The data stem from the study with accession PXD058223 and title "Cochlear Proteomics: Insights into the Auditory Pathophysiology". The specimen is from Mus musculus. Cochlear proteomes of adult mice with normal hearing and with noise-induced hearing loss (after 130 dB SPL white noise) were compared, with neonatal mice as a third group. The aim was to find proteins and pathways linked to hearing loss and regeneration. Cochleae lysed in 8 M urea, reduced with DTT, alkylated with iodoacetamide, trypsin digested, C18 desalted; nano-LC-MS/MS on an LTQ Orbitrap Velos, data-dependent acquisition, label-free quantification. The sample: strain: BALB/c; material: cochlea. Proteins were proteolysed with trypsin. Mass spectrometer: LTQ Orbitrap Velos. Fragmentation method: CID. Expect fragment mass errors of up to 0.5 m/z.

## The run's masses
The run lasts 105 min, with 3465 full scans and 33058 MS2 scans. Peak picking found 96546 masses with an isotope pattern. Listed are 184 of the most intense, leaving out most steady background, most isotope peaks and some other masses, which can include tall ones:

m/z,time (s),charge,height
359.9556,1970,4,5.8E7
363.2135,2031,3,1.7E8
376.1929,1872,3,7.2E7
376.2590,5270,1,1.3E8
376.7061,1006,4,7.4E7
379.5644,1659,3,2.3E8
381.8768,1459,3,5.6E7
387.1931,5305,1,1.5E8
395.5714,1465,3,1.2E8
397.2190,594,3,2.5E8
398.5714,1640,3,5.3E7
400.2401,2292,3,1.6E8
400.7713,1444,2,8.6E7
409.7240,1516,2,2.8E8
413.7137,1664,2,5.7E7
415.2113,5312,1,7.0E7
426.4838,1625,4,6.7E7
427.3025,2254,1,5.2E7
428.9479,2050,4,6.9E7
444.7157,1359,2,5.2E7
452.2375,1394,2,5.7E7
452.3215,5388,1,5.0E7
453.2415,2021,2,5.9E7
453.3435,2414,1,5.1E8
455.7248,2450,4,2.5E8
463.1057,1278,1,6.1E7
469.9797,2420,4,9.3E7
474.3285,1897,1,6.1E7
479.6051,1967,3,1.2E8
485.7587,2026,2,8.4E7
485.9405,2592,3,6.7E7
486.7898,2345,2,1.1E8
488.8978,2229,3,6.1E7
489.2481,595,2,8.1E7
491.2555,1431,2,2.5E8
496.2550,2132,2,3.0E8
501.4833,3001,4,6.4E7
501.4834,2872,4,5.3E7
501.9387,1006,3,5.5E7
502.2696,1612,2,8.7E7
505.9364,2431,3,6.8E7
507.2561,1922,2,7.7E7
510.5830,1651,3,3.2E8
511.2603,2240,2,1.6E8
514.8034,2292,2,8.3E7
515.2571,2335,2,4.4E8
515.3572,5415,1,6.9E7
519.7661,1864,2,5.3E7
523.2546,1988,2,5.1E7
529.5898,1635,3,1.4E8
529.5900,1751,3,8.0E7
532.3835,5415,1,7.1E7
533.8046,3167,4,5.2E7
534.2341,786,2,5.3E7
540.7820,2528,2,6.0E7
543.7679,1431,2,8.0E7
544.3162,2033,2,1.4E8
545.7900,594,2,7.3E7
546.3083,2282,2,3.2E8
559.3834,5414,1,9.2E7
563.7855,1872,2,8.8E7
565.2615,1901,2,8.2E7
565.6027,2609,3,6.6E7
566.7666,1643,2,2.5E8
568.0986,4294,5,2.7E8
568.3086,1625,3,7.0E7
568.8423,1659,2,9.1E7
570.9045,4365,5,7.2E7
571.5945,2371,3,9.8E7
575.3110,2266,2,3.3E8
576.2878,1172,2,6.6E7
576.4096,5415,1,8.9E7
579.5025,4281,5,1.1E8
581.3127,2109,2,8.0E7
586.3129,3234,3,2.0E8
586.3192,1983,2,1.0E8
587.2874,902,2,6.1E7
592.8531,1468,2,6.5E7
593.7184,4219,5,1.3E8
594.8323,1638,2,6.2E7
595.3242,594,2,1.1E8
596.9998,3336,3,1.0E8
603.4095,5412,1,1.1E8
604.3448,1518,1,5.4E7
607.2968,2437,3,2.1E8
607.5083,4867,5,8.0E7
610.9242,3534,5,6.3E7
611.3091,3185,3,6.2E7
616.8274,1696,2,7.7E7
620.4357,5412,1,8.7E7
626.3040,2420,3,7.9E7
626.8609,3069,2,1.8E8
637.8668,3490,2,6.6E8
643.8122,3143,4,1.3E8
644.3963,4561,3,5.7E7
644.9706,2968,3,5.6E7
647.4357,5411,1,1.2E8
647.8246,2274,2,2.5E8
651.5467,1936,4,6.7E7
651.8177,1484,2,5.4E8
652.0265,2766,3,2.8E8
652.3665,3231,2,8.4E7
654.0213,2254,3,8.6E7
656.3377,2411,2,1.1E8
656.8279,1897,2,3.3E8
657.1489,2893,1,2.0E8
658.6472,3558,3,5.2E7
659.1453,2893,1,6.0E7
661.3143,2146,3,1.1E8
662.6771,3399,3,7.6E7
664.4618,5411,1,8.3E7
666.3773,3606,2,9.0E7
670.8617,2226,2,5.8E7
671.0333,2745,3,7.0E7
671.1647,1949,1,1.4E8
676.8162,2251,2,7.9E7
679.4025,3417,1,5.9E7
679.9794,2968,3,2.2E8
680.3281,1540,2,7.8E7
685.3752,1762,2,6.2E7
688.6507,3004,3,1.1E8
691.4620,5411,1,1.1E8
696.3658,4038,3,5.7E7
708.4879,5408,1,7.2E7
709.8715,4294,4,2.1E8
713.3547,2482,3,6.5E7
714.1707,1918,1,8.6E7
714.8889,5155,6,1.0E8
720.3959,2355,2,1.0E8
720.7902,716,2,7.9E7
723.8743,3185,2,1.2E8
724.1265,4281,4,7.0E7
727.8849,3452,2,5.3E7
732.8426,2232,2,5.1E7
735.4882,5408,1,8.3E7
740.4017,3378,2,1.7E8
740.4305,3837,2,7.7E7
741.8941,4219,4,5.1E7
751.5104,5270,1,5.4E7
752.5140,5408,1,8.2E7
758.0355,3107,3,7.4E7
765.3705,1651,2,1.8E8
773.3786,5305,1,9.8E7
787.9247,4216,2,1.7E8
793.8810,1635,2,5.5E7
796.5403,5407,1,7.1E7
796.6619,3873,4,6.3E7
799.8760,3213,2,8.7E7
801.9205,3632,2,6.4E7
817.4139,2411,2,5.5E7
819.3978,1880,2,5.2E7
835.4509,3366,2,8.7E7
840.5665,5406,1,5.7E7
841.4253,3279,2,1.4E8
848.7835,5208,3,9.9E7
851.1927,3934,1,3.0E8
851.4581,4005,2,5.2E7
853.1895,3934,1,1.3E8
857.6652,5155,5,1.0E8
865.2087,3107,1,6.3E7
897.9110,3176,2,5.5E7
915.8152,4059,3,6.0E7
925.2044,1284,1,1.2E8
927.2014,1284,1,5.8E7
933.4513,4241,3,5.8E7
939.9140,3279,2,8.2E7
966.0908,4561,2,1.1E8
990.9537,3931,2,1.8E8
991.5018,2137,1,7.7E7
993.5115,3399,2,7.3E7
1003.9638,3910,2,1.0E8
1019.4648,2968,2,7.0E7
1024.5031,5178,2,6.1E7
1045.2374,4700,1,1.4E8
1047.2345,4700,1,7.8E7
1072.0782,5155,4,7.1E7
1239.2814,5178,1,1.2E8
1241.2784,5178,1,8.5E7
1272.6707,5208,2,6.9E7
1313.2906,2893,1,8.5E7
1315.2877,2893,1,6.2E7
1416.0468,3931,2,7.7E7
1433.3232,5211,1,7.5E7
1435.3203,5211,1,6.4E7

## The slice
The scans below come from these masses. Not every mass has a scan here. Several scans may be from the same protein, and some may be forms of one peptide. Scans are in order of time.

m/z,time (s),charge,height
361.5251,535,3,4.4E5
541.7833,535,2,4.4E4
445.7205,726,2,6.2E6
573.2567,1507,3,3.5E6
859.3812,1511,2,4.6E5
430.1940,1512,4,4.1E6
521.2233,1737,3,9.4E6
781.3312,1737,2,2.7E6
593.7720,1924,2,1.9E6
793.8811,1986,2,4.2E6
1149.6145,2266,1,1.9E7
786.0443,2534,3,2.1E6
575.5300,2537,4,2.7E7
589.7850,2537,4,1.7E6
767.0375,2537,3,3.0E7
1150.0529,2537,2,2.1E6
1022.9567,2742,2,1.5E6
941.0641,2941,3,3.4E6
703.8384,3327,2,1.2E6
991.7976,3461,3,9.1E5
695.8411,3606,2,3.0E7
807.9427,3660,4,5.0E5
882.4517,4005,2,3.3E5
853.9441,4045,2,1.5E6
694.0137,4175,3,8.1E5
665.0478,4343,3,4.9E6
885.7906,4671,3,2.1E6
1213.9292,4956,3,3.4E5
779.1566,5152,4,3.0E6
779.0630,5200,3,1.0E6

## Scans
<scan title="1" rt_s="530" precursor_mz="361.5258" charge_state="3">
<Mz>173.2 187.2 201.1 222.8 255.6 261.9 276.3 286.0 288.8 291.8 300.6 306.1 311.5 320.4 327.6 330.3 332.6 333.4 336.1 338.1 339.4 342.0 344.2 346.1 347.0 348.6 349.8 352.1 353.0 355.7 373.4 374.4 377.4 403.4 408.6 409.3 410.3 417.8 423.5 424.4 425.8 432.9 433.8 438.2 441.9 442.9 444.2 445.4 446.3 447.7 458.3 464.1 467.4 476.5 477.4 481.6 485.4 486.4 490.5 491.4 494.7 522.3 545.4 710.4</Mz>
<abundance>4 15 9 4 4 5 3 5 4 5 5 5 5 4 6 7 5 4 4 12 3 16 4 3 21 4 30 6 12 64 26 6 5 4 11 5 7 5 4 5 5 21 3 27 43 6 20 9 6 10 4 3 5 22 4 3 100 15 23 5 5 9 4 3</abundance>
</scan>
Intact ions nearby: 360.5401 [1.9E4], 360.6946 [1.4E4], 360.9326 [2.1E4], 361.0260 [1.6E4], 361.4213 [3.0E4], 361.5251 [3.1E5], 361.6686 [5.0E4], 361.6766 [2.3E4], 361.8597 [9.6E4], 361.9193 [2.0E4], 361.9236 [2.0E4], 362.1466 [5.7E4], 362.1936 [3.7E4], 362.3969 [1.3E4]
Possible sequences:
#1 LSEHATAPTR (0.99)
Assigned peaks: 485.4 (y9(2+)), 441.9 (y8(2+)), 373.4 (y3), 476.5 (y9-H2O(2+)), 347.0 (b7-H2O(2+)), 432.9 (y8-H2O(2+)), 444.2 (y4), 187.2 (y3(2+)), 201.1 (b2), 330.3 (b3), 374.4 (y3 iso1), 173.2 (a2), 545.4 (y5), 710.4 (b7), 276.3 (y2)

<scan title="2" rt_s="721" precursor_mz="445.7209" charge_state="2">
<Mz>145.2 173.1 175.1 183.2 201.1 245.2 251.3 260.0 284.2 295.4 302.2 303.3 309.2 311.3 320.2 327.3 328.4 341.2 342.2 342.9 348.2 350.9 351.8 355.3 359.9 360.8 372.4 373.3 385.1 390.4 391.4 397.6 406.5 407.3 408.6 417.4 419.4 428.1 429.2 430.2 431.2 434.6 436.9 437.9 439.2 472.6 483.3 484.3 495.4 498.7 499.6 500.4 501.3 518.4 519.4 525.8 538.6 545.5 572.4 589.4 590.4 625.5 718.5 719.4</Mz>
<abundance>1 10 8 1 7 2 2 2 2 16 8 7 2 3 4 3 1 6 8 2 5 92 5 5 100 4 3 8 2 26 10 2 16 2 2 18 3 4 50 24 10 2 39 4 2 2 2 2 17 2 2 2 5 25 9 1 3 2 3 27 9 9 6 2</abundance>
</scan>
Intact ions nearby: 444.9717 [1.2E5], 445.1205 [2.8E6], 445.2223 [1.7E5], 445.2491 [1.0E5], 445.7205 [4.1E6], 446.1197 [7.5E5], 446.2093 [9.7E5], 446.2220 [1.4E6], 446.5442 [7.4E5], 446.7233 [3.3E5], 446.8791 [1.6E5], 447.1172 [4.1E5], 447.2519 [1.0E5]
Possible sequences: not identified

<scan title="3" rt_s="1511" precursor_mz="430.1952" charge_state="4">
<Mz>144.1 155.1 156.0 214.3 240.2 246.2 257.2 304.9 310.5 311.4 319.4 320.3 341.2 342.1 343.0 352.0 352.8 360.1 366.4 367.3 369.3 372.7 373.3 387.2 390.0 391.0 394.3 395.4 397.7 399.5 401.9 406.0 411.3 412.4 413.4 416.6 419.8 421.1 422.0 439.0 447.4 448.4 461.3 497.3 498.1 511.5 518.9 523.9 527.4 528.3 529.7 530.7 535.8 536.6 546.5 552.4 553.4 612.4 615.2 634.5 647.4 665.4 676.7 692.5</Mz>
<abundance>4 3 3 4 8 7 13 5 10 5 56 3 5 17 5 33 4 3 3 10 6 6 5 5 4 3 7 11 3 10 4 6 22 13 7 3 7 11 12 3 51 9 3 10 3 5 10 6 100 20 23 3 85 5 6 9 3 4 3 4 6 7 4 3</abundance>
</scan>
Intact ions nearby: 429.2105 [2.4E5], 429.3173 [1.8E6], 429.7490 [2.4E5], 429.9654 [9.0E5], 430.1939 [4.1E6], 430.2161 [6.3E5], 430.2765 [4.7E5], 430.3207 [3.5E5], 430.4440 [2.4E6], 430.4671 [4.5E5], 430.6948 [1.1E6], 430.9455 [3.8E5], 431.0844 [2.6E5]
Possible sequences:
#1 LDHEGIC(+57.02)C(+57.02)IEC(+57.02)RR (0.99)
Assigned peaks: 527.4 (y7(2+)), 535.8 (y12(3+)), 447.4 (y6(2+)), 352.0 (y7(3+)), 367.3 (y5(2+)), 497.3 (y11(3+)), 552.4 (b5), 665.4 (b6), 553.4 (b5 iso1)

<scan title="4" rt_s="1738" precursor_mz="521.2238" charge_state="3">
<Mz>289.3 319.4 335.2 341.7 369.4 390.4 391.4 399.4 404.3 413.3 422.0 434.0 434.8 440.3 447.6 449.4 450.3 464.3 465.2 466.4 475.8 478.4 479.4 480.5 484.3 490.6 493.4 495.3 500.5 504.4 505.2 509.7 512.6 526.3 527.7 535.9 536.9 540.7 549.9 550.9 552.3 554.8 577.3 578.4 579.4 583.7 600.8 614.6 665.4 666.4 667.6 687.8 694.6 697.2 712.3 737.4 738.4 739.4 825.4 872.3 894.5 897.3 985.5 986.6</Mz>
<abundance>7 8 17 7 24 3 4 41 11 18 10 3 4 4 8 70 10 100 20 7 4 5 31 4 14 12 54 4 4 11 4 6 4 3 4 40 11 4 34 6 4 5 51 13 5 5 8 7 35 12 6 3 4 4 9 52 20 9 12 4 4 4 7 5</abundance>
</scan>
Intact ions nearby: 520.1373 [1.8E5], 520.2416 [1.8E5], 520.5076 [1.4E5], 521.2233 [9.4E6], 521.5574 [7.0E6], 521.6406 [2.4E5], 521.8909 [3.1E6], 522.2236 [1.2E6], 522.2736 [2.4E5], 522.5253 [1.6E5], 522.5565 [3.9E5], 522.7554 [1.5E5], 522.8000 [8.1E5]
Compared with scan 3, this peptide measures about 156.10 Da lighter. Shared peaks include that scan's b5 and b6. Moved by the same mass, divided by the ion's charge: scan 3's y6(2+) to 369.4 (y5(2+) here), y7(2+) to 449.4 (y6(2+) here).
Possible sequences:
#1 LDHEGIC(+57.02)C(+57.02)IEC(+57.02)R (0.99)
Assigned peaks: 464.3 (y3), 449.4 (y6(2+)), 493.4 (b8(2+)), 737.4 (y5), 577.3 (y4), 665.4 (b6), 549.9 (b9(2+)), 369.4 (y5(2+)), 465.2 (y3 iso1), 738.4 (y5 iso1), 413.3 (b7(2+)), 335.2 (y2), 484.3 (b8-H2O(2+)), 578.4 (y4 iso1), 666.4 (b6 iso1), 825.4 (b7), 404.3 (b7-H2O(2+)), 985.5 (b8), 986.6 (b8 iso1), 495.3 (b4), 897.3 (y6), 552.3 (b5)

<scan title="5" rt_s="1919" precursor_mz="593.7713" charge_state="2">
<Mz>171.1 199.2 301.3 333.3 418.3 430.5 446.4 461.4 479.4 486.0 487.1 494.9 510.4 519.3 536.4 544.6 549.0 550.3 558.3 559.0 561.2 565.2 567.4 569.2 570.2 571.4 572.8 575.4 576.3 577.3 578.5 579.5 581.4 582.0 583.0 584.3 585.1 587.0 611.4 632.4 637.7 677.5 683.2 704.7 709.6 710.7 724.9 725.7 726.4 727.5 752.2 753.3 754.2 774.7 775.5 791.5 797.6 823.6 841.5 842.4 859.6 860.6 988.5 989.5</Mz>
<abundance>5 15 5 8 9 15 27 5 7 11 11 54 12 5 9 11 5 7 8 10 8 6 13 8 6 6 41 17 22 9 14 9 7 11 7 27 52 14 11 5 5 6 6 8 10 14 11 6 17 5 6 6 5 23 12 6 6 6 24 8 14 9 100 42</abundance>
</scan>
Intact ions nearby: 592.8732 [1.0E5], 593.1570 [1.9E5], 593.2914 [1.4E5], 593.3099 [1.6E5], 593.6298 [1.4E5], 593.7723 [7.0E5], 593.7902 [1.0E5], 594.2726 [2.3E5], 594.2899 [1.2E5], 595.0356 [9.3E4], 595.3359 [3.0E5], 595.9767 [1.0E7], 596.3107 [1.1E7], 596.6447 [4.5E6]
Possible sequences:
#1 VVFDDTYD(+57.02)R (0.70)
Assigned peaks: 988.5 (y7), 494.9 (y7(2+)), 585.1 (prec-H2O(2+)), 989.5 (y7 iso1), 841.5 (y6), 576.3 (b5), 726.4 (y5), 199.2 (b2), 510.4 (y3), 611.4 (y4), 544.6 (y8(2+)), 577.3 (b5 iso1), 842.4 (y6 iso1), 558.3 (b5-H2O), 677.5 (b6), 461.4 (b4), 727.5 (y5 iso1)

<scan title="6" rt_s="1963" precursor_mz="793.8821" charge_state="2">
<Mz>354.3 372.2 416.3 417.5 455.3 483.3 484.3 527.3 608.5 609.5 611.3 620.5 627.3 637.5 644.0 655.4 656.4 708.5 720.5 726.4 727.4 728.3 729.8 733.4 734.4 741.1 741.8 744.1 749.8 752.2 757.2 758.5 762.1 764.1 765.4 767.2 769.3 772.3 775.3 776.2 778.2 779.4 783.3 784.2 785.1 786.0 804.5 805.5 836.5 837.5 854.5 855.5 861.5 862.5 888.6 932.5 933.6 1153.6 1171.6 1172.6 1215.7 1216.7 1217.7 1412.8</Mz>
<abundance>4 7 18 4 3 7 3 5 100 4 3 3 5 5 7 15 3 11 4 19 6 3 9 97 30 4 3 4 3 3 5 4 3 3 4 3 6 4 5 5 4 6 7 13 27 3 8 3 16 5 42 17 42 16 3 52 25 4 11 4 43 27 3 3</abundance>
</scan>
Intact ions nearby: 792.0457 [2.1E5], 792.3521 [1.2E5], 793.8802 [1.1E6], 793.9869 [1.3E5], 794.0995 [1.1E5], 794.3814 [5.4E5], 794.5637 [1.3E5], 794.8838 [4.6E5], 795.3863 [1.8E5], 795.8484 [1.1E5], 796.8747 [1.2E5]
Possible sequences: unknown

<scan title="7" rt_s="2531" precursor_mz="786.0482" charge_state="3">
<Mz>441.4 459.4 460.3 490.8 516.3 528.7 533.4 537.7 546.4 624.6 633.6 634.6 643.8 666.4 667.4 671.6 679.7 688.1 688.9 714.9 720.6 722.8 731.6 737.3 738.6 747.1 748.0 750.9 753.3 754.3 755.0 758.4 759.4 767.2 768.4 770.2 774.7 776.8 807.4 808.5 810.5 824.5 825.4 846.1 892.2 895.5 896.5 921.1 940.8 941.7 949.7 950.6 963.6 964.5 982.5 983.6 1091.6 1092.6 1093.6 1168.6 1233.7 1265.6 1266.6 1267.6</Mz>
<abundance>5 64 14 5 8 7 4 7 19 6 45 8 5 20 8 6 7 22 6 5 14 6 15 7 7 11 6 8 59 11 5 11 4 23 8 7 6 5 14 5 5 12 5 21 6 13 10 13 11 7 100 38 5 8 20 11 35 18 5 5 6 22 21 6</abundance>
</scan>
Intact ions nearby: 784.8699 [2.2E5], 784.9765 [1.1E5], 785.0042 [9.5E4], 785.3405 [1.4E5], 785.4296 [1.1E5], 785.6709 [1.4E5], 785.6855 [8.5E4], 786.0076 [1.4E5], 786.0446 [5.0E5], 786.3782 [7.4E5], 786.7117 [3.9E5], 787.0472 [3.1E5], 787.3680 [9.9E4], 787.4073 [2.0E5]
Possible sequences:
#1 (+57.02)-DIKHDPSLQPWSASYDPGSAK (0.30)
#2 D(+57.02)IKHDPSLQPWSASYDPGSAK (0.25)
#3 DIKH(+57.02)DPSLQPWSASYDPGSAK (0.15)
The fragments leave the site open.
Assigned peaks (top candidate): 949.7 (b16(2+)), 459.4 (y5), 633.6 (y12(2+)), 1091.6 (b9), 767.2 (b13(2+)), 688.1 (b11(2+)), 1265.6 (y12), 1266.6 (y12 iso1), 846.1 (y16(2+)), 666.4 (b5), 982.5 (y10), 546.4 (b9(2+)), 731.6 (b12(2+)), 807.4 (y8-NH3), 460.3 (y5 iso1), 895.5 (y9), 824.5 (y8), 983.6 (y10 iso1), 896.5 (y9 iso1), 667.4 (b5 iso1), 892.2 (b15(2+)), 808.5 (y8-NH3 iso1), 441.4 (y5-H2O), 810.5 (b14(2+)), 1168.6 (y11), 825.4 (y8 iso1), 963.6 (b8), 533.4 (b4-H2O)

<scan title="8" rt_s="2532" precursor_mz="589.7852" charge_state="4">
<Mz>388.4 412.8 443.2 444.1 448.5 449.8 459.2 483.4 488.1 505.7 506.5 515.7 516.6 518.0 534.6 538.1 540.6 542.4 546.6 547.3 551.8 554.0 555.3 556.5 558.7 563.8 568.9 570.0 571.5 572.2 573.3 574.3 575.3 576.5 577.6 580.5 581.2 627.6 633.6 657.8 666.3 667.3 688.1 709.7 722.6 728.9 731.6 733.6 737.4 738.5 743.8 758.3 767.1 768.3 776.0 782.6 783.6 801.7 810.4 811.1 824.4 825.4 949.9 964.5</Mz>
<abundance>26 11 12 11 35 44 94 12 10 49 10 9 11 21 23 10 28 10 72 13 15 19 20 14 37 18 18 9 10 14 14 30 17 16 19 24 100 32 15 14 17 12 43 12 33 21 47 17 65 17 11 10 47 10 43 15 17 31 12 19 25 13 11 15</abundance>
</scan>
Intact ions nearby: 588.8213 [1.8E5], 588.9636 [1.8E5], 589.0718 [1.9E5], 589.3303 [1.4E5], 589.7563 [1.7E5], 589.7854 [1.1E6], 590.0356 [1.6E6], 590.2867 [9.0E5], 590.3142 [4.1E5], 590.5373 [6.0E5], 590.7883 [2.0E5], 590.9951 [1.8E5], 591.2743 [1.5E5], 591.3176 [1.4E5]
Possible sequences:
#1 (+57.02)-DIKHDPSLQPWSASYDPGSAK (0.30)
#2 DIKH(+57.02)DPSLQPWSASYDPGSAK (0.25)
#3 DIKHD(+57.02)PSLQPWSASYDPGSAK (0.10)
#4 D(+57.02)IKHDPSLQPWSASYDPGSAK (0.10)
The fragments leave the site open.
Assigned peaks (top candidate): 459.2 (y5), 546.6 (b9(2+)), 737.4 (y7), 767.1 (b13(2+)), 731.6 (b12(2+)), 688.1 (b11(2+)), 574.3 (y6), 824.4 (y8), 738.5 (y7 iso1), 666.3 (b5), 633.6 (y12(2+) or b16(3+)), 825.4 (y8 iso1), 810.4 (b14(2+))

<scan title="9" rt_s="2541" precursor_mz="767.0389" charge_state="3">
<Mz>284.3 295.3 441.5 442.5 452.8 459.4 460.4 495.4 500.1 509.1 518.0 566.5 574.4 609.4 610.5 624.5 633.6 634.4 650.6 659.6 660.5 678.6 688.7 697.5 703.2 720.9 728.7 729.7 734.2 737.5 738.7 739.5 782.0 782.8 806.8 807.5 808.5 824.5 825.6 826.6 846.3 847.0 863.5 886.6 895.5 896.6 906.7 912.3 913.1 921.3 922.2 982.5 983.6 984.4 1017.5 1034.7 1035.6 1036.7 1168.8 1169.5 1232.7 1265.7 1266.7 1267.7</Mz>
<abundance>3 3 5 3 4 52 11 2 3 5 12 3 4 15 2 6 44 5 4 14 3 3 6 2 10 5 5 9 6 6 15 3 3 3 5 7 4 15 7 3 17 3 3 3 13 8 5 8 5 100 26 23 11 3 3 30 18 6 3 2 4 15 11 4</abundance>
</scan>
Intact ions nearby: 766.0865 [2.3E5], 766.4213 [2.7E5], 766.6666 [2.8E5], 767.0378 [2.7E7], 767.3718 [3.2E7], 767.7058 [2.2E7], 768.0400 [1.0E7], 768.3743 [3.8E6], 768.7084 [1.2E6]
Possible sequences:
#1 DIKHDPSLQPWSASYDPGSAK (0.99)
Assigned peaks: 921.3 (b16(2+)), 459.4 (y5), 633.6 (y12(2+)), 1034.7 (b9), 982.5 (y10), 1035.6 (b9 iso1), 846.3 (y16(2+)), 824.5 (y8), 1265.7 (y12), 738.7 (b13(2+)), 609.4 (b5), 659.6 (b11(2+)), 895.5 (y9), 518.0 (b9(2+)), 460.4 (y5 iso1), 1266.7 (y12 iso1), 983.6 (y10 iso1), 703.2 (b12(2+)), 729.7 (b13-H2O(2+)), 912.3 (b16-H2O(2+)), 896.6 (y9 iso1), 825.6 (y8 iso1), 737.5 (y7), 906.7 (b8), 574.4 (y6), 863.5 (b15(2+)), 566.5 (b10(2+)), 1017.5 (b9-NH3), 782.0 (b14(2+)), 610.5 (b5 iso1), 697.5 (y13(2+))

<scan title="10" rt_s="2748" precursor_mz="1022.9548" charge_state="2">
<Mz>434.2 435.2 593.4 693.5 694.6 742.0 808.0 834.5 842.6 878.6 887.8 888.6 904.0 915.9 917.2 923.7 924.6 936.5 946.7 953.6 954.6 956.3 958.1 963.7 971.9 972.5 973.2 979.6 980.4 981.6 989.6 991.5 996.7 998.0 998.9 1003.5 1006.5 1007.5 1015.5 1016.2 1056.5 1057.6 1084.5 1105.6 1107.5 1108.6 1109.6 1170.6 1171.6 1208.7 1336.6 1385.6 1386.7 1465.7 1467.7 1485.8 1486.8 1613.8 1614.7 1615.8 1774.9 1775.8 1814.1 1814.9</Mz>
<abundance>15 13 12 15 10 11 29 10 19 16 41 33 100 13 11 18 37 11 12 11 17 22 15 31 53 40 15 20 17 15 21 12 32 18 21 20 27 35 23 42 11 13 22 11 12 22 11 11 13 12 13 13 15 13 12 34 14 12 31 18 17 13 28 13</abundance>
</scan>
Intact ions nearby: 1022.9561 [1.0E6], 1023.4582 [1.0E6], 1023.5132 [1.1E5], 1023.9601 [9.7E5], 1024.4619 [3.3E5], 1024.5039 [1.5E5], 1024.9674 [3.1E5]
Possible sequences: no confident match

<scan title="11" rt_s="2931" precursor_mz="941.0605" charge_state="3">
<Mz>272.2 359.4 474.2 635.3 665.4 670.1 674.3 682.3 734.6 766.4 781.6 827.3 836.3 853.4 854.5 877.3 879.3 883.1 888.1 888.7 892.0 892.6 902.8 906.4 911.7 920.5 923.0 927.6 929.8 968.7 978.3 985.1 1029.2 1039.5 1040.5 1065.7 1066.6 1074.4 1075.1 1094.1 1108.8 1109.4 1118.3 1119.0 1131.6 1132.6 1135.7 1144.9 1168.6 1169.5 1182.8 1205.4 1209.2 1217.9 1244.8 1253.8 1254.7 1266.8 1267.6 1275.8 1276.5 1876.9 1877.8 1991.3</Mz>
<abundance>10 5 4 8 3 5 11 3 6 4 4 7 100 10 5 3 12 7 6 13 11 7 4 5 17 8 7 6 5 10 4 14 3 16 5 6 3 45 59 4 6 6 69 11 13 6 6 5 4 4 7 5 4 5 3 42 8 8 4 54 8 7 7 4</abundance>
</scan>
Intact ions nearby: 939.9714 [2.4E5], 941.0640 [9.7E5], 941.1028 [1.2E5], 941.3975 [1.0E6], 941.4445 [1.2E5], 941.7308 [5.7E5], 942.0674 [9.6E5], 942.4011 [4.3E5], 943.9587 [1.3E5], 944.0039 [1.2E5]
Possible sequences:
#1 DAEPFNPDNPYHQQEGESMTFDPR (0.99)
Assigned peaks: 836.3 (y21(3+)), 1275.8 (b22(2+)), 1074.4 (y18(2+)), 1253.8 (y21(2+)), 911.7 (y15(2+) or b16-H2O(2+)), 1039.5 (y9), 985.1 (b17(2+)), 1131.6 (y19(2+)), 879.3 (y22(3+)), 892.0 (b15(2+)), 674.3 (b6), 272.2 (y2), 853.4 (y7), 968.7 (y16(2+)), 635.3 (y5), 920.5 (b16(2+)), 883.1 (b15-H2O(2+)), 827.3 (b14(2+)), 1135.7 (b20-H2O(2+)), 1040.5 (y9 iso1), 854.5 (y7 iso1), 1168.6 (y10), 1094.1 (b19(2+)), 1209.2 (b21-H2O(2+)), 766.4 (y6), 781.6 (y13(2+))

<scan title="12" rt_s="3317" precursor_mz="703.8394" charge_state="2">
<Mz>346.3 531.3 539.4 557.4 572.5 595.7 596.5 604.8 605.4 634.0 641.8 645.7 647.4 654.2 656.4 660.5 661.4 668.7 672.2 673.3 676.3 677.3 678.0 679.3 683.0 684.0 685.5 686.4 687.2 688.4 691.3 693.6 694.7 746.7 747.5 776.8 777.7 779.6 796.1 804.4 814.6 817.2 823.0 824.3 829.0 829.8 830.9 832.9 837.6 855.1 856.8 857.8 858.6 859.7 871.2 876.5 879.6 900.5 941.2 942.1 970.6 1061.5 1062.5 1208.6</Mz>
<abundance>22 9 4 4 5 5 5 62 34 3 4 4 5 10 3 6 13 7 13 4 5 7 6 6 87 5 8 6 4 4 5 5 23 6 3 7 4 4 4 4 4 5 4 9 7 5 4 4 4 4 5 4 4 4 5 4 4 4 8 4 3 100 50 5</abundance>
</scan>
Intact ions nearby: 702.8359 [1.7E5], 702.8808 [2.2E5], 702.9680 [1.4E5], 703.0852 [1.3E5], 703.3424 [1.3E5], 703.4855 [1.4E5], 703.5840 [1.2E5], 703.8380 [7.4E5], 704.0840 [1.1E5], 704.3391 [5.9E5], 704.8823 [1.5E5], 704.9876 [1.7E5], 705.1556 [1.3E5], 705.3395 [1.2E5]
Possible sequences:
#1 VVM(+15.99)PC(+57.02)SWWVAR (0.99)
Assigned peaks: 1061.5 (y8), 604.8 (y9(2+)), 694.7 (prec-H2O(2+)), 346.3 (b3), 672.2 (b6-H2O), 654.2 (y10(2+)), 531.3 (y4), 1208.6 (y9), 876.5 (b7), 804.4 (y6), 673.3 (b6-H2O iso1)

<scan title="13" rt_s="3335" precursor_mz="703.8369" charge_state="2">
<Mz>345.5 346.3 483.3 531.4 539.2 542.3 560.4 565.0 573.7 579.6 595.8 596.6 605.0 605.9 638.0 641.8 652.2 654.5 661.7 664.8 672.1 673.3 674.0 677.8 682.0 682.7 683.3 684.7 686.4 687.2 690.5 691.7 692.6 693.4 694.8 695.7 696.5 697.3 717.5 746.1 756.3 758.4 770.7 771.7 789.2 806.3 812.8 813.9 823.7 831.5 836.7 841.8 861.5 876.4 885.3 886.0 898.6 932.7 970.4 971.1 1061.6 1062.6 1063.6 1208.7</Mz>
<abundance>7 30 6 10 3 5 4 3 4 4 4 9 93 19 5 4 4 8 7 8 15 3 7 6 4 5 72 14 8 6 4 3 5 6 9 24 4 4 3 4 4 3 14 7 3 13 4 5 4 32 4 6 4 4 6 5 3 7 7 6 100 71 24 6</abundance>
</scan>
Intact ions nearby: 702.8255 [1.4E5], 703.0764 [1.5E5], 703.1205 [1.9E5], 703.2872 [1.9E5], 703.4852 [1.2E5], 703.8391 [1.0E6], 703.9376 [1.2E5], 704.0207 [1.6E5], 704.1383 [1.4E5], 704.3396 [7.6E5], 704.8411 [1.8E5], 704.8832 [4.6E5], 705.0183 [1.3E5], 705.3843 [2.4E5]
Same precursor as scan 12 and at about the same time. Shared peaks include scan 12's b3, b7, y4, y8, y9 and y9(2+).
Possible sequences:
#1 VVM(+15.99)PC(+57.02)SWWVAR (0.95)
Assigned peaks: 1061.6 (y8), 605.0 (y9(2+)), 346.3 (b3), 531.4 (y4), 694.8 (prec-H2O(2+)), 1208.7 (y9), 690.5 (b6), 876.4 (b7), 717.5 (y5)

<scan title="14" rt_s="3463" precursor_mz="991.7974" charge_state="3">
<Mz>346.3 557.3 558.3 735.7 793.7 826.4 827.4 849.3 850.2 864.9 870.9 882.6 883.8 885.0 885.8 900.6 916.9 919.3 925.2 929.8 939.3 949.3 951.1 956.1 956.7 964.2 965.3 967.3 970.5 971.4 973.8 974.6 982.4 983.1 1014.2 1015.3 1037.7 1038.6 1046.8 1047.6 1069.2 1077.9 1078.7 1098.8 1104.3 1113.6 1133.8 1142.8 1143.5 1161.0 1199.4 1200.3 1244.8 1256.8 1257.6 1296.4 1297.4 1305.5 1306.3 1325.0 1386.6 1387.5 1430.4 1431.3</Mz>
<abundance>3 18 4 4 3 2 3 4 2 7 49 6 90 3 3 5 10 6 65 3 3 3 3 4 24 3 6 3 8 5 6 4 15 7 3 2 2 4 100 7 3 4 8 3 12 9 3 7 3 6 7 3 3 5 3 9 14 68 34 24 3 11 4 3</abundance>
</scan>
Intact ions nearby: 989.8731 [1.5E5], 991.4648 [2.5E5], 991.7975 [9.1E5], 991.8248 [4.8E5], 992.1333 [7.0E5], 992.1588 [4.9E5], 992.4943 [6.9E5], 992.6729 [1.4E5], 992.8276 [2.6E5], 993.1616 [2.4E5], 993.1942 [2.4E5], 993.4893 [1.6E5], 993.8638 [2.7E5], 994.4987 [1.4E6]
Possible sequences:
#1 ISYPDLEEVQTLDDTERGSGGFGSTGKN(+0.98) (0.60)
#2 ISYPDLEEVQTLDDTERGSGGFGSTGKN as its M+1 isotope (0.10)
Deamidation and a 13C precursor both add about 1 Da.
Assigned peaks (top candidate): 1046.8 (b9), 1305.5 (y25(2+)), 925.2 (b16(2+) or y26(3+)), 870.9 (y25(3+)), 1387.5 (y26(2+)), 1078.7 (y21(2+)), 1047.6 (b9 iso1), 900.6 (y18(2+)), 735.7 (y15(2+)), 1014.2 (y20(2+))

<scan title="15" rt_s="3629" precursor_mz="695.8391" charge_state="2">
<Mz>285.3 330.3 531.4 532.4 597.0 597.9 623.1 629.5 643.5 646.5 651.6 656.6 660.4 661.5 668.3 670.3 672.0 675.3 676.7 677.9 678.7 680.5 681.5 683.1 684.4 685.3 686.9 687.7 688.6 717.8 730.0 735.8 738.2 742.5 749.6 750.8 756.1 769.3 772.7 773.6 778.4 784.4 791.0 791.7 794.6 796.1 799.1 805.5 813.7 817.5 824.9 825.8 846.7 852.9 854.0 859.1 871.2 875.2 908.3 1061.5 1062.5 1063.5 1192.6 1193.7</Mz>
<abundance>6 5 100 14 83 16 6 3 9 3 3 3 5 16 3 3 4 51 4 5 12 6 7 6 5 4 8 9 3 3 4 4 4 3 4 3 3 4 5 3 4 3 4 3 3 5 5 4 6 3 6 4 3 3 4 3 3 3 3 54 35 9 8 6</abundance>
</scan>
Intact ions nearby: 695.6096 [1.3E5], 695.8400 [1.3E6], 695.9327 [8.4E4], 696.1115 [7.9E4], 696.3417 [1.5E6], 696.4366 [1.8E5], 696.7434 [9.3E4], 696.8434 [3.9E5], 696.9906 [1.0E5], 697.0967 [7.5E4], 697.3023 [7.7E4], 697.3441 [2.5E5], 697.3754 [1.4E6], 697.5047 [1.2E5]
Compared with scan 13, the neutral mass is about 16.00 Da lighter. Shared peaks include scan 13's y4 and y8. Shifted by that mass, divided by the ion's charge: that scan's b3 to 330.3, y9 to 1192.6, y9(2+) to 597.0.
Possible sequences:
#1 VVMPC(+57.02)SWWVAR (0.85)
Assigned peaks: 531.4 (y4), 597.0 (y9(2+)), 1061.5 (y8), 1062.5 (y8 iso1), 532.4 (y4 iso1), 687.7 (prec-NH3(2+)), 1192.6 (y9), 1193.7 (y9 iso1), 330.3 (b3)

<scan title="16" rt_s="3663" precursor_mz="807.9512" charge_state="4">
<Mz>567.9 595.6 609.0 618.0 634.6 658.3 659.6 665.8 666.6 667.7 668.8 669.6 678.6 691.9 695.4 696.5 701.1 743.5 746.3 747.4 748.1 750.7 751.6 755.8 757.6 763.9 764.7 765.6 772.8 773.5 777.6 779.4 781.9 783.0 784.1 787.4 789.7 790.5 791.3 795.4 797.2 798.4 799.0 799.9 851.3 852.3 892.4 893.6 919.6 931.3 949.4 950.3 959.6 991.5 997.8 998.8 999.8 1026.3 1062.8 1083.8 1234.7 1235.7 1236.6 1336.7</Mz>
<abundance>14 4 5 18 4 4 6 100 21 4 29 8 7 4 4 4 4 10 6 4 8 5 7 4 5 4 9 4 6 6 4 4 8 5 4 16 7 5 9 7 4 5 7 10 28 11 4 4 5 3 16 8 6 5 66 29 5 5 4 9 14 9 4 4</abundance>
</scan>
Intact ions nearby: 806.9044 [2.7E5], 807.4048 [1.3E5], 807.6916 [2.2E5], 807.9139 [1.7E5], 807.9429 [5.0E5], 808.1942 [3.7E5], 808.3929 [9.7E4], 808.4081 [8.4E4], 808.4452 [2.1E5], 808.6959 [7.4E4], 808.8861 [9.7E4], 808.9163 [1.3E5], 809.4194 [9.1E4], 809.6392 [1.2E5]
Possible sequences:
#1 LRSLFSSAENEPPVPLVGNWRPPQPVKGR as its M+1 isotope (0.75)
#2 LRSLFSSAENEPPVPLVGN(+0.98)WRPPQPVKGR (0.10)
Deamidation and a 13C precursor both add about 1 Da.
Assigned peaks (top candidate): 665.8 (y18(3+)), 997.8 (y18(2+)), 851.3 (y15(2+)), 618.0 (b11(2+)), 949.4 (y17(2+)), 567.9 (y15(3+)), 1234.7 (b11), 791.3 (b7), 1235.7 (b11 iso1), 764.7 (b14(2+)), 773.5 (b7-H2O), 991.5 (b9)

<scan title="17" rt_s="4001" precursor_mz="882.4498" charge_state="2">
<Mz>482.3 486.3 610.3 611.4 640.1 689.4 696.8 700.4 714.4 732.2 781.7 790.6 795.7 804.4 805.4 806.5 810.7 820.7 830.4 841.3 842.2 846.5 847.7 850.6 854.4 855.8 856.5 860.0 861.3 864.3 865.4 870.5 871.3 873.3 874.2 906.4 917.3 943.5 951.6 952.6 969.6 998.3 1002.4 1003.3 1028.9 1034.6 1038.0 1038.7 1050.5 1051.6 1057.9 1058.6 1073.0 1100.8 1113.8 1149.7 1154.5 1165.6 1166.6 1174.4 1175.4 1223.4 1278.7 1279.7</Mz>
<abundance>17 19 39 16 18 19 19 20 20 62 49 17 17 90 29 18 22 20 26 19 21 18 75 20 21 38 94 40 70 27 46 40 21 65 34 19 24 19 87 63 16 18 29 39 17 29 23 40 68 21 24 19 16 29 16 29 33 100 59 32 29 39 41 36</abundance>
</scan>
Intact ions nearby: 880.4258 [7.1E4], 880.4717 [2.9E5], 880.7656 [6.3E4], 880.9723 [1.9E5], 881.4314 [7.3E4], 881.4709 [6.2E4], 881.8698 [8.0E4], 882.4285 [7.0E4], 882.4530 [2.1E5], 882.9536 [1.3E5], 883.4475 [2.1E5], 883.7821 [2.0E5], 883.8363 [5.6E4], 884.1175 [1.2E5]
Possible sequences:
#1 AMVALIDVFH(+57.02)QYSGR (0.90)
Assigned peaks: 1165.6 (y9), 804.4 (y6), 951.6 (y7), 1050.5 (y8), 873.3 (prec-H2O(2+)), 952.6 (y7 iso1), 732.2 (y12(2+)), 1166.6 (y9 iso1), 1278.7 (y10), 610.3 (y5), 1279.7 (y10 iso1), 1154.5 (b10), 805.4 (y6 iso1), 1051.6 (y8 iso1), 714.4 (b7), 486.3 (b5), 640.1 (y10(2+)), 482.3 (y4), 611.4 (y5 iso1)

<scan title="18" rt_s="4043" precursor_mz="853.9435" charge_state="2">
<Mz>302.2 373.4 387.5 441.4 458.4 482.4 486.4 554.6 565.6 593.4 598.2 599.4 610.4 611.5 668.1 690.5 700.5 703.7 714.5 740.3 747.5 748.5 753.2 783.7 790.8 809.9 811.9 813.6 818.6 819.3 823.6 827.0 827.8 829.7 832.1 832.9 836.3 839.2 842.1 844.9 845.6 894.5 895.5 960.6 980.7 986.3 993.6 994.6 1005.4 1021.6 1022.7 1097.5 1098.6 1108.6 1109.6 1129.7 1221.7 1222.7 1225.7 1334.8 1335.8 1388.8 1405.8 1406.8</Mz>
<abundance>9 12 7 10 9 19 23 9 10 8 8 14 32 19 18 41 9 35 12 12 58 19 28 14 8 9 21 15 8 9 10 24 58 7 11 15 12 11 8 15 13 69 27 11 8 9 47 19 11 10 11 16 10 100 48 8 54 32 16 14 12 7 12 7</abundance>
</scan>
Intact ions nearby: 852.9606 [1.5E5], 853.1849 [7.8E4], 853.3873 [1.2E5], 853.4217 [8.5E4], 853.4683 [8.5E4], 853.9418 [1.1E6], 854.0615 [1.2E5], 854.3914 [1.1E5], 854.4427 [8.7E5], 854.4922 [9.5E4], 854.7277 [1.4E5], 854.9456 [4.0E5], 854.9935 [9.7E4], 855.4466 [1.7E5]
Relative to scan 17, this peptide measures about 57.01 Da lighter. The peaks in common include that scan's b5, b7, y4 and y5. Shifted by that mass: that scan's y6 to 747.5, y7 to 894.5, y8 to 993.6, y9 to 1108.6, y10 to 1221.7.
Possible sequences:
#1 AMVALIDVFHQYSGR (0.99)
Assigned peaks: 1108.6 (y9), 894.5 (y7), 747.5 (y6), 1221.7 (y10), 1109.6 (y9 iso1), 993.6 (y8), 703.7 (y12(2+)), 1222.7 (y10 iso1), 610.4 (y5), 753.2 (y13(2+)), 895.5 (y7 iso1), 486.4 (b5), 482.4 (y4), 994.6 (y8 iso1), 748.5 (y6 iso1), 668.1 (y11(2+)), 1225.7 (b11), 813.6 (b8), 844.9 (prec-H2O(2+)), 1334.8 (y11), 599.4 (b6), 1405.8 (y12), 373.4 (b4), 1335.8 (y11 iso1), 714.5 (b7), 960.6 (b9), 458.4 (a5), 302.2 (b3), 593.4 (y5-NH3), 818.6 (y14(2+)), 1406.8 (y12 iso1)

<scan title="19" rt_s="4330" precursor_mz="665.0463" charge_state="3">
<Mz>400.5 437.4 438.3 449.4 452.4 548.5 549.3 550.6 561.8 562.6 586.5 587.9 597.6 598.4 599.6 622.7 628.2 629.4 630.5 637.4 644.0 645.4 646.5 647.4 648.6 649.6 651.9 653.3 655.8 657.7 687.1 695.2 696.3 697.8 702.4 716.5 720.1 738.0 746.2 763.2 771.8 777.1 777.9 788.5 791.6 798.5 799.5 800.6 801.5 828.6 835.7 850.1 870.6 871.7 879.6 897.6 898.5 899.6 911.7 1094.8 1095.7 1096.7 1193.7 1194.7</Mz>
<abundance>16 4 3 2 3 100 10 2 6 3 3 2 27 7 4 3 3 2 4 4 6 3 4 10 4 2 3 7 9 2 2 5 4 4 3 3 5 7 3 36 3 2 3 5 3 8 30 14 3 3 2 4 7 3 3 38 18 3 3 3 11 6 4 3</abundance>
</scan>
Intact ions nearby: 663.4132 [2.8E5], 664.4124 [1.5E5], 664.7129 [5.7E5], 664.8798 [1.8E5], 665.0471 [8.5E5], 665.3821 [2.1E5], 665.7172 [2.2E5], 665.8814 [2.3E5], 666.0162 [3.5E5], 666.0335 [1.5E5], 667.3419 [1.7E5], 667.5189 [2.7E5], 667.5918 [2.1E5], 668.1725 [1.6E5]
Possible sequences:
#1 APPSVFAQVPQAPPVLVFK as its M+1 isotope (0.55)
#2 APPSVFAQVPQ(+0.98)APPVLVFK (0.35)
Assigned peaks (top candidate): 548.5 (y10(2+)), 897.6 (b9), 799.5 (y7), 597.6 (b12(2+)), 898.5 (b9 iso1), 400.5 (y7(2+)), 1095.7 (y10), 798.5 (b8), 870.6 (y8), 1096.7 (y10 iso1), 1193.7 (b12), 871.7 (y8 iso1), 452.4 (b5)

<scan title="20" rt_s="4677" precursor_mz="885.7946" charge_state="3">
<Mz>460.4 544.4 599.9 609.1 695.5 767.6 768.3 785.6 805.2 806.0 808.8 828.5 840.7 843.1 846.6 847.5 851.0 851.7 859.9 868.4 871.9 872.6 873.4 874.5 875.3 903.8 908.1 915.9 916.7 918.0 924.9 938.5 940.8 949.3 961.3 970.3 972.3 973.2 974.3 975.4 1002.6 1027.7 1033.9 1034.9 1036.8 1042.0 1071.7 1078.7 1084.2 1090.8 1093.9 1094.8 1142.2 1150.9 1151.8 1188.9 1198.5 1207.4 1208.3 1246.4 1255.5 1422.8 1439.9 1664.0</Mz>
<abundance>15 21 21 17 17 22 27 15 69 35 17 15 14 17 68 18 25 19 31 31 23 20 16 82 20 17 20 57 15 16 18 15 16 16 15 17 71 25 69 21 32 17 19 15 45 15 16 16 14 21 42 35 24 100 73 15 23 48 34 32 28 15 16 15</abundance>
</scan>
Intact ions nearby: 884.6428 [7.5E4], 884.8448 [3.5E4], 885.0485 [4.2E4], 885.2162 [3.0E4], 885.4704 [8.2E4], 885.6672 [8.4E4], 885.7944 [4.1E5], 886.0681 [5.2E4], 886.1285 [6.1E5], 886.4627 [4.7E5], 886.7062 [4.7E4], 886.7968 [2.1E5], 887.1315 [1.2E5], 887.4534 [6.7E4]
Possible sequences:
#1 ELINNELSHFLEEIKEQEVVDK (0.99)
Assigned peaks: 1150.9 (y19(2+)), 972.3 (y16(2+)), 805.2 (y20(3+)), 974.3 (y8), 846.6 (y7), 915.9 (y15(2+)), 1207.4 (y20(2+)), 1036.8 (y17(2+)), 1093.9 (y18(2+)), 871.9 (y14(2+)), 767.6 (y19(3+)), 975.4 (y8 iso1), 544.4 (y9(2+)), 1033.9 (b17(2+)), 847.5 (y7 iso1), 609.1 (y10(2+)), 1027.7 (y17-H2O(2+)), 843.1 (y21(3+)), 970.3 (b16(2+)), 695.5 (b6-H2O), 1439.9 (b12), 460.4 (y4)

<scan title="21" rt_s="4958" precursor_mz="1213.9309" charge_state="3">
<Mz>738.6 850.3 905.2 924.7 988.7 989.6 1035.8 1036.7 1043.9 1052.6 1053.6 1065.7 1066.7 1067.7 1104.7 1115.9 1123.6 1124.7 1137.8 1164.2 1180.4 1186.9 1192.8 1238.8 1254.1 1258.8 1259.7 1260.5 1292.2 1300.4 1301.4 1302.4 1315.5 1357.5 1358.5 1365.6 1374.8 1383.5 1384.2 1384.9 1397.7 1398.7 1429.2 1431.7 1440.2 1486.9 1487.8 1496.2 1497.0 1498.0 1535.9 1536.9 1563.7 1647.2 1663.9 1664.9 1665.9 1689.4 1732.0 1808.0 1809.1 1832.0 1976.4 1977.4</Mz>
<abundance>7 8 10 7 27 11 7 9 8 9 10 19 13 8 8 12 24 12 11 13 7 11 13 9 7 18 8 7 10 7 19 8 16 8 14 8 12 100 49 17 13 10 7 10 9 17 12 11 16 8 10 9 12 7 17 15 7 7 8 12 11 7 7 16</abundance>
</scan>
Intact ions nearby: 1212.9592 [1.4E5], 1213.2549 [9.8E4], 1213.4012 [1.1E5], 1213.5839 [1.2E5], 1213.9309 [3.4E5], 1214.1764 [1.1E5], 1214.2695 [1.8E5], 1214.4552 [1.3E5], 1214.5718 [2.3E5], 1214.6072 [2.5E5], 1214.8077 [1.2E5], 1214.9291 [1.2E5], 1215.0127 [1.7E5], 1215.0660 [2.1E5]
Possible sequences:
#1 GHALGETLAC(+57.02)LPSEVQPAPSLLSQEEWESLFSR as its M+1 isotope (0.75)
#2 GHALGETLAC(+57.02)LPSEVQ(+0.98)PAPSLLSQEEWESLFSR (0.05)
Deamidation and a 13C precursor both add about 1 Da.
Assigned peaks (top candidate): 988.7 (y17(2+)), 1123.6 (b11), 1258.8 (y22(2+)), 1663.9 (b16), 1315.5 (y23(2+)), 1664.9 (b16 iso1), 1358.5 (b26(2+)), 1397.7 (y11), 1808.0 (y15), 1124.7 (b11 iso1), 1809.1 (y15 iso1), 1535.9 (b15), 1053.6 (y8), 1398.7 (y11 iso1), 1536.9 (b15 iso1), 1052.6 (y18(2+)), 924.7 (y7), 1689.4 (b31(2+)), 1832.0 (b18), 738.6 (y6)

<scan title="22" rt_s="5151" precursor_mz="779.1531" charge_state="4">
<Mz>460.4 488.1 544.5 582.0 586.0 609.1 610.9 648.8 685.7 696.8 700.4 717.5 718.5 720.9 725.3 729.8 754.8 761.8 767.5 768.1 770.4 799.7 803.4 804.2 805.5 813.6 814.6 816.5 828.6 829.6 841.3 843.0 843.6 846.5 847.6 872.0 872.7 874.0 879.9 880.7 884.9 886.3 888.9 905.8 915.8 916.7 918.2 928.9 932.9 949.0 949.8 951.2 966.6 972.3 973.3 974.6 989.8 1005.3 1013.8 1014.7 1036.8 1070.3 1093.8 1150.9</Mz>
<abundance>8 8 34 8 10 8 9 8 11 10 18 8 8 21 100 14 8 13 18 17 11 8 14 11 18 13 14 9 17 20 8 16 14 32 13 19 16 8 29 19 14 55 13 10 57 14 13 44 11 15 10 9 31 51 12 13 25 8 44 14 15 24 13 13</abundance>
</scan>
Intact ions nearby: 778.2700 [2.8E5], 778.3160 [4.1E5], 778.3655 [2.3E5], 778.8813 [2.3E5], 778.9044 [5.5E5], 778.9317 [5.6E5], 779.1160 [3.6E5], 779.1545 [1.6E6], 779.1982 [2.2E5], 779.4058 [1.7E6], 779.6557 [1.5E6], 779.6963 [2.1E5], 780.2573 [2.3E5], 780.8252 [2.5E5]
Possible sequences:
#1 SELKELIN(+0.98)NELSHFLEEIKEQEVVDK (0.45)
#2 SELKELINN(+0.98)ELSHFLEEIKEQEVVDK (0.35)
#3 SELKELINNELSHFLEEIKEQEVVDK as its M+1 isotope (0.05)
Assigned peaks (top candidate): 915.8 (y15(2+)), 886.3 (y22(3+)), 972.3 (y16(2+)), 928.9 (y23(3+)), 544.5 (y9(2+)), 846.5 (y7), 966.6 (y24(3+)), 872.0 (y14(2+)), 700.4 (b6 or y6-NH3), 1036.8 (y17(2+)), 803.4 (y13(2+)), 813.6 (b7), 974.6 (y8), 1093.8 (y18(2+)), 847.6 (y7 iso1), 609.1 (y10(2+)), 717.5 (y6), 488.1 (y8(2+)), 582.0 (y14(3+)), 754.8 (b13(2+)), 460.4 (y4), 1005.3 (b17-H2O(2+))

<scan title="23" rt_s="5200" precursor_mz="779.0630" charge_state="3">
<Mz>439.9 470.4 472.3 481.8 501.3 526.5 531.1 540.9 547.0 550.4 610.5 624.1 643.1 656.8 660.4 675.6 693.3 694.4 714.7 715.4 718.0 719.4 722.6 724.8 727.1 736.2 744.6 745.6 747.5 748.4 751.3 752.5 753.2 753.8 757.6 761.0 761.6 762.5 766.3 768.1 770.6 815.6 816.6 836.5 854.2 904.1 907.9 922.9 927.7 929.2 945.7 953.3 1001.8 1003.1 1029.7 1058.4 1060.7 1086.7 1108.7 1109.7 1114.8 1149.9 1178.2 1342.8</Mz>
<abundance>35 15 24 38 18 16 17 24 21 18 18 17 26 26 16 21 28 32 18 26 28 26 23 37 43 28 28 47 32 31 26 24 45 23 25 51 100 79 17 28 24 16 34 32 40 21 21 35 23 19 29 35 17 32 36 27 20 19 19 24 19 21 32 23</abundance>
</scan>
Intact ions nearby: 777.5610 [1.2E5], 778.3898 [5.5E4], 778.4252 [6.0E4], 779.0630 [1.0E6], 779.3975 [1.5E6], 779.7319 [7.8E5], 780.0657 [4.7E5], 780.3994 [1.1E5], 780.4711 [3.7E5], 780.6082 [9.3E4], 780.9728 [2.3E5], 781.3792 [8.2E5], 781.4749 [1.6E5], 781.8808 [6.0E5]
Against scan 18, the neutral mass is about 628.29 Da heavier. Shared peaks include that scan's y5, y6, y9 and y13(2+). Shifted by that mass: scan 18's b5 to 1114.8 (b10 here), b7 to 1342.8 (b12 here).
Possible sequences:
#1 (+42.01)-SELEKAMVALIDVFHQYSGR (0.98)
Assigned peaks: 753.2 (y13(2+)), 854.2 (y15(2+)), 747.5 (y6), 693.3 (y18(3+)), 736.2 (y19(3+)), 1342.8 (b12), 927.7 (b16(2+)), 1108.7 (y9), 1114.8 (b10), 610.5 (y5), 501.3 (b4)

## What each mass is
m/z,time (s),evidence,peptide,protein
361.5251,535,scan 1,LSEHATAPTR,Dut
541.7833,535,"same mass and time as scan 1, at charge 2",LSEHATAPTR,Dut
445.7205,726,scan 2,unknown,-
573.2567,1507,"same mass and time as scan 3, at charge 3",LDHEGIC(+57.02)C(+57.02)IEC(+57.02)RR,Cnmd
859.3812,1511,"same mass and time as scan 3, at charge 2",LDHEGIC(+57.02)C(+57.02)IEC(+57.02)RR,Cnmd
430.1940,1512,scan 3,LDHEGIC(+57.02)C(+57.02)IEC(+57.02)RR,Cnmd
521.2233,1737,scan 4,LDHEGIC(+57.02)C(+57.02)IEC(+57.02)R,Cnmd
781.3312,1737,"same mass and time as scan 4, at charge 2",LDHEGIC(+57.02)C(+57.02)IEC(+57.02)R,Cnmd
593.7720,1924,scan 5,VVFDDTYD(+57.02)R (uncertain),"Ca3, if the peptide is right"
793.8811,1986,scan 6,unknown,-
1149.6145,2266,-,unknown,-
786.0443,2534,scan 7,(+57.02)-DIKHDPSLQPWSASYDPGSAK (only a guess),"Ca3, if the peptide is right"
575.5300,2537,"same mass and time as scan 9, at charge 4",DIKHDPSLQPWSASYDPGSAK,Ca3
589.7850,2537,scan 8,(+57.02)-DIKHDPSLQPWSASYDPGSAK (only a guess),"Ca3, if the peptide is right"
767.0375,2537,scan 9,DIKHDPSLQPWSASYDPGSAK,Ca3
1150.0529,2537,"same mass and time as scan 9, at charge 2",DIKHDPSLQPWSASYDPGSAK,Ca3
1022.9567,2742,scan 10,unknown,-
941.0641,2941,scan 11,DAEPFNPDNPYHQQEGESMTFDPR,Cnmd
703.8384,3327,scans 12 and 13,VVM(+15.99)PC(+57.02)SWWVAR,Cnmd
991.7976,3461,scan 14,ISYPDLEEVQTLDDTERGSGGFGSTGKN(+0.98) (uncertain),"Dut, if the peptide is right"
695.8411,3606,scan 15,VVMPC(+57.02)SWWVAR,Cnmd
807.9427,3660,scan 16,LRSLFSSAENEPPVPLVGNWRPPQPVKGR as its M+1 isotope (uncertain),Ca3
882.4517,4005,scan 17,AMVALIDVFH(+57.02)QYSGR,S100b
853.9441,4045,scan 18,AMVALIDVFHQYSGR,S100b
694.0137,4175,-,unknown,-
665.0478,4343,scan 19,APPSVFAQVPQAPPVLVFK as its M+1 isotope (modification uncertain),Got1
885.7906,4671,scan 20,ELINNELSHFLEEIKEQEVVDK,S100b
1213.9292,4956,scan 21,GHALGETLAC(+57.02)LPSEVQPAPSLLSQEEWESLFSR as its M+1 isotope (uncertain),Fasn
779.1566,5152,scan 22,SELKELIN(+0.98)NELSHFLEEIKEQEVVDK (modification uncertain),S100b
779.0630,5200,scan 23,(+42.01)-SELEKAMVALIDVFHQYSGR,S100b

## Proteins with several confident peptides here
- Scans 3, 4, 11, 12, 13 and 15: 4 peptides of Leukocyte cell-derived chemotaxin 1 (Cnmd, Q9Z1F6). These scans cover residues 252-288 and 319-329 of its 334 residues.
- Scans 9 and 16: 2 peptides of Carbonic anhydrase 3 (Ca3, P16015). These scans cover residues 37-57 and 225-253 of its 260 residues. Scans 5, 7 and 8 may belong here too.
- Scans 17, 18, 20, 22 and 23: 4 peptides of Protein S100-B (S100b, P50114). These scans cover residues 2-21 and 31-56 of its 92 residues.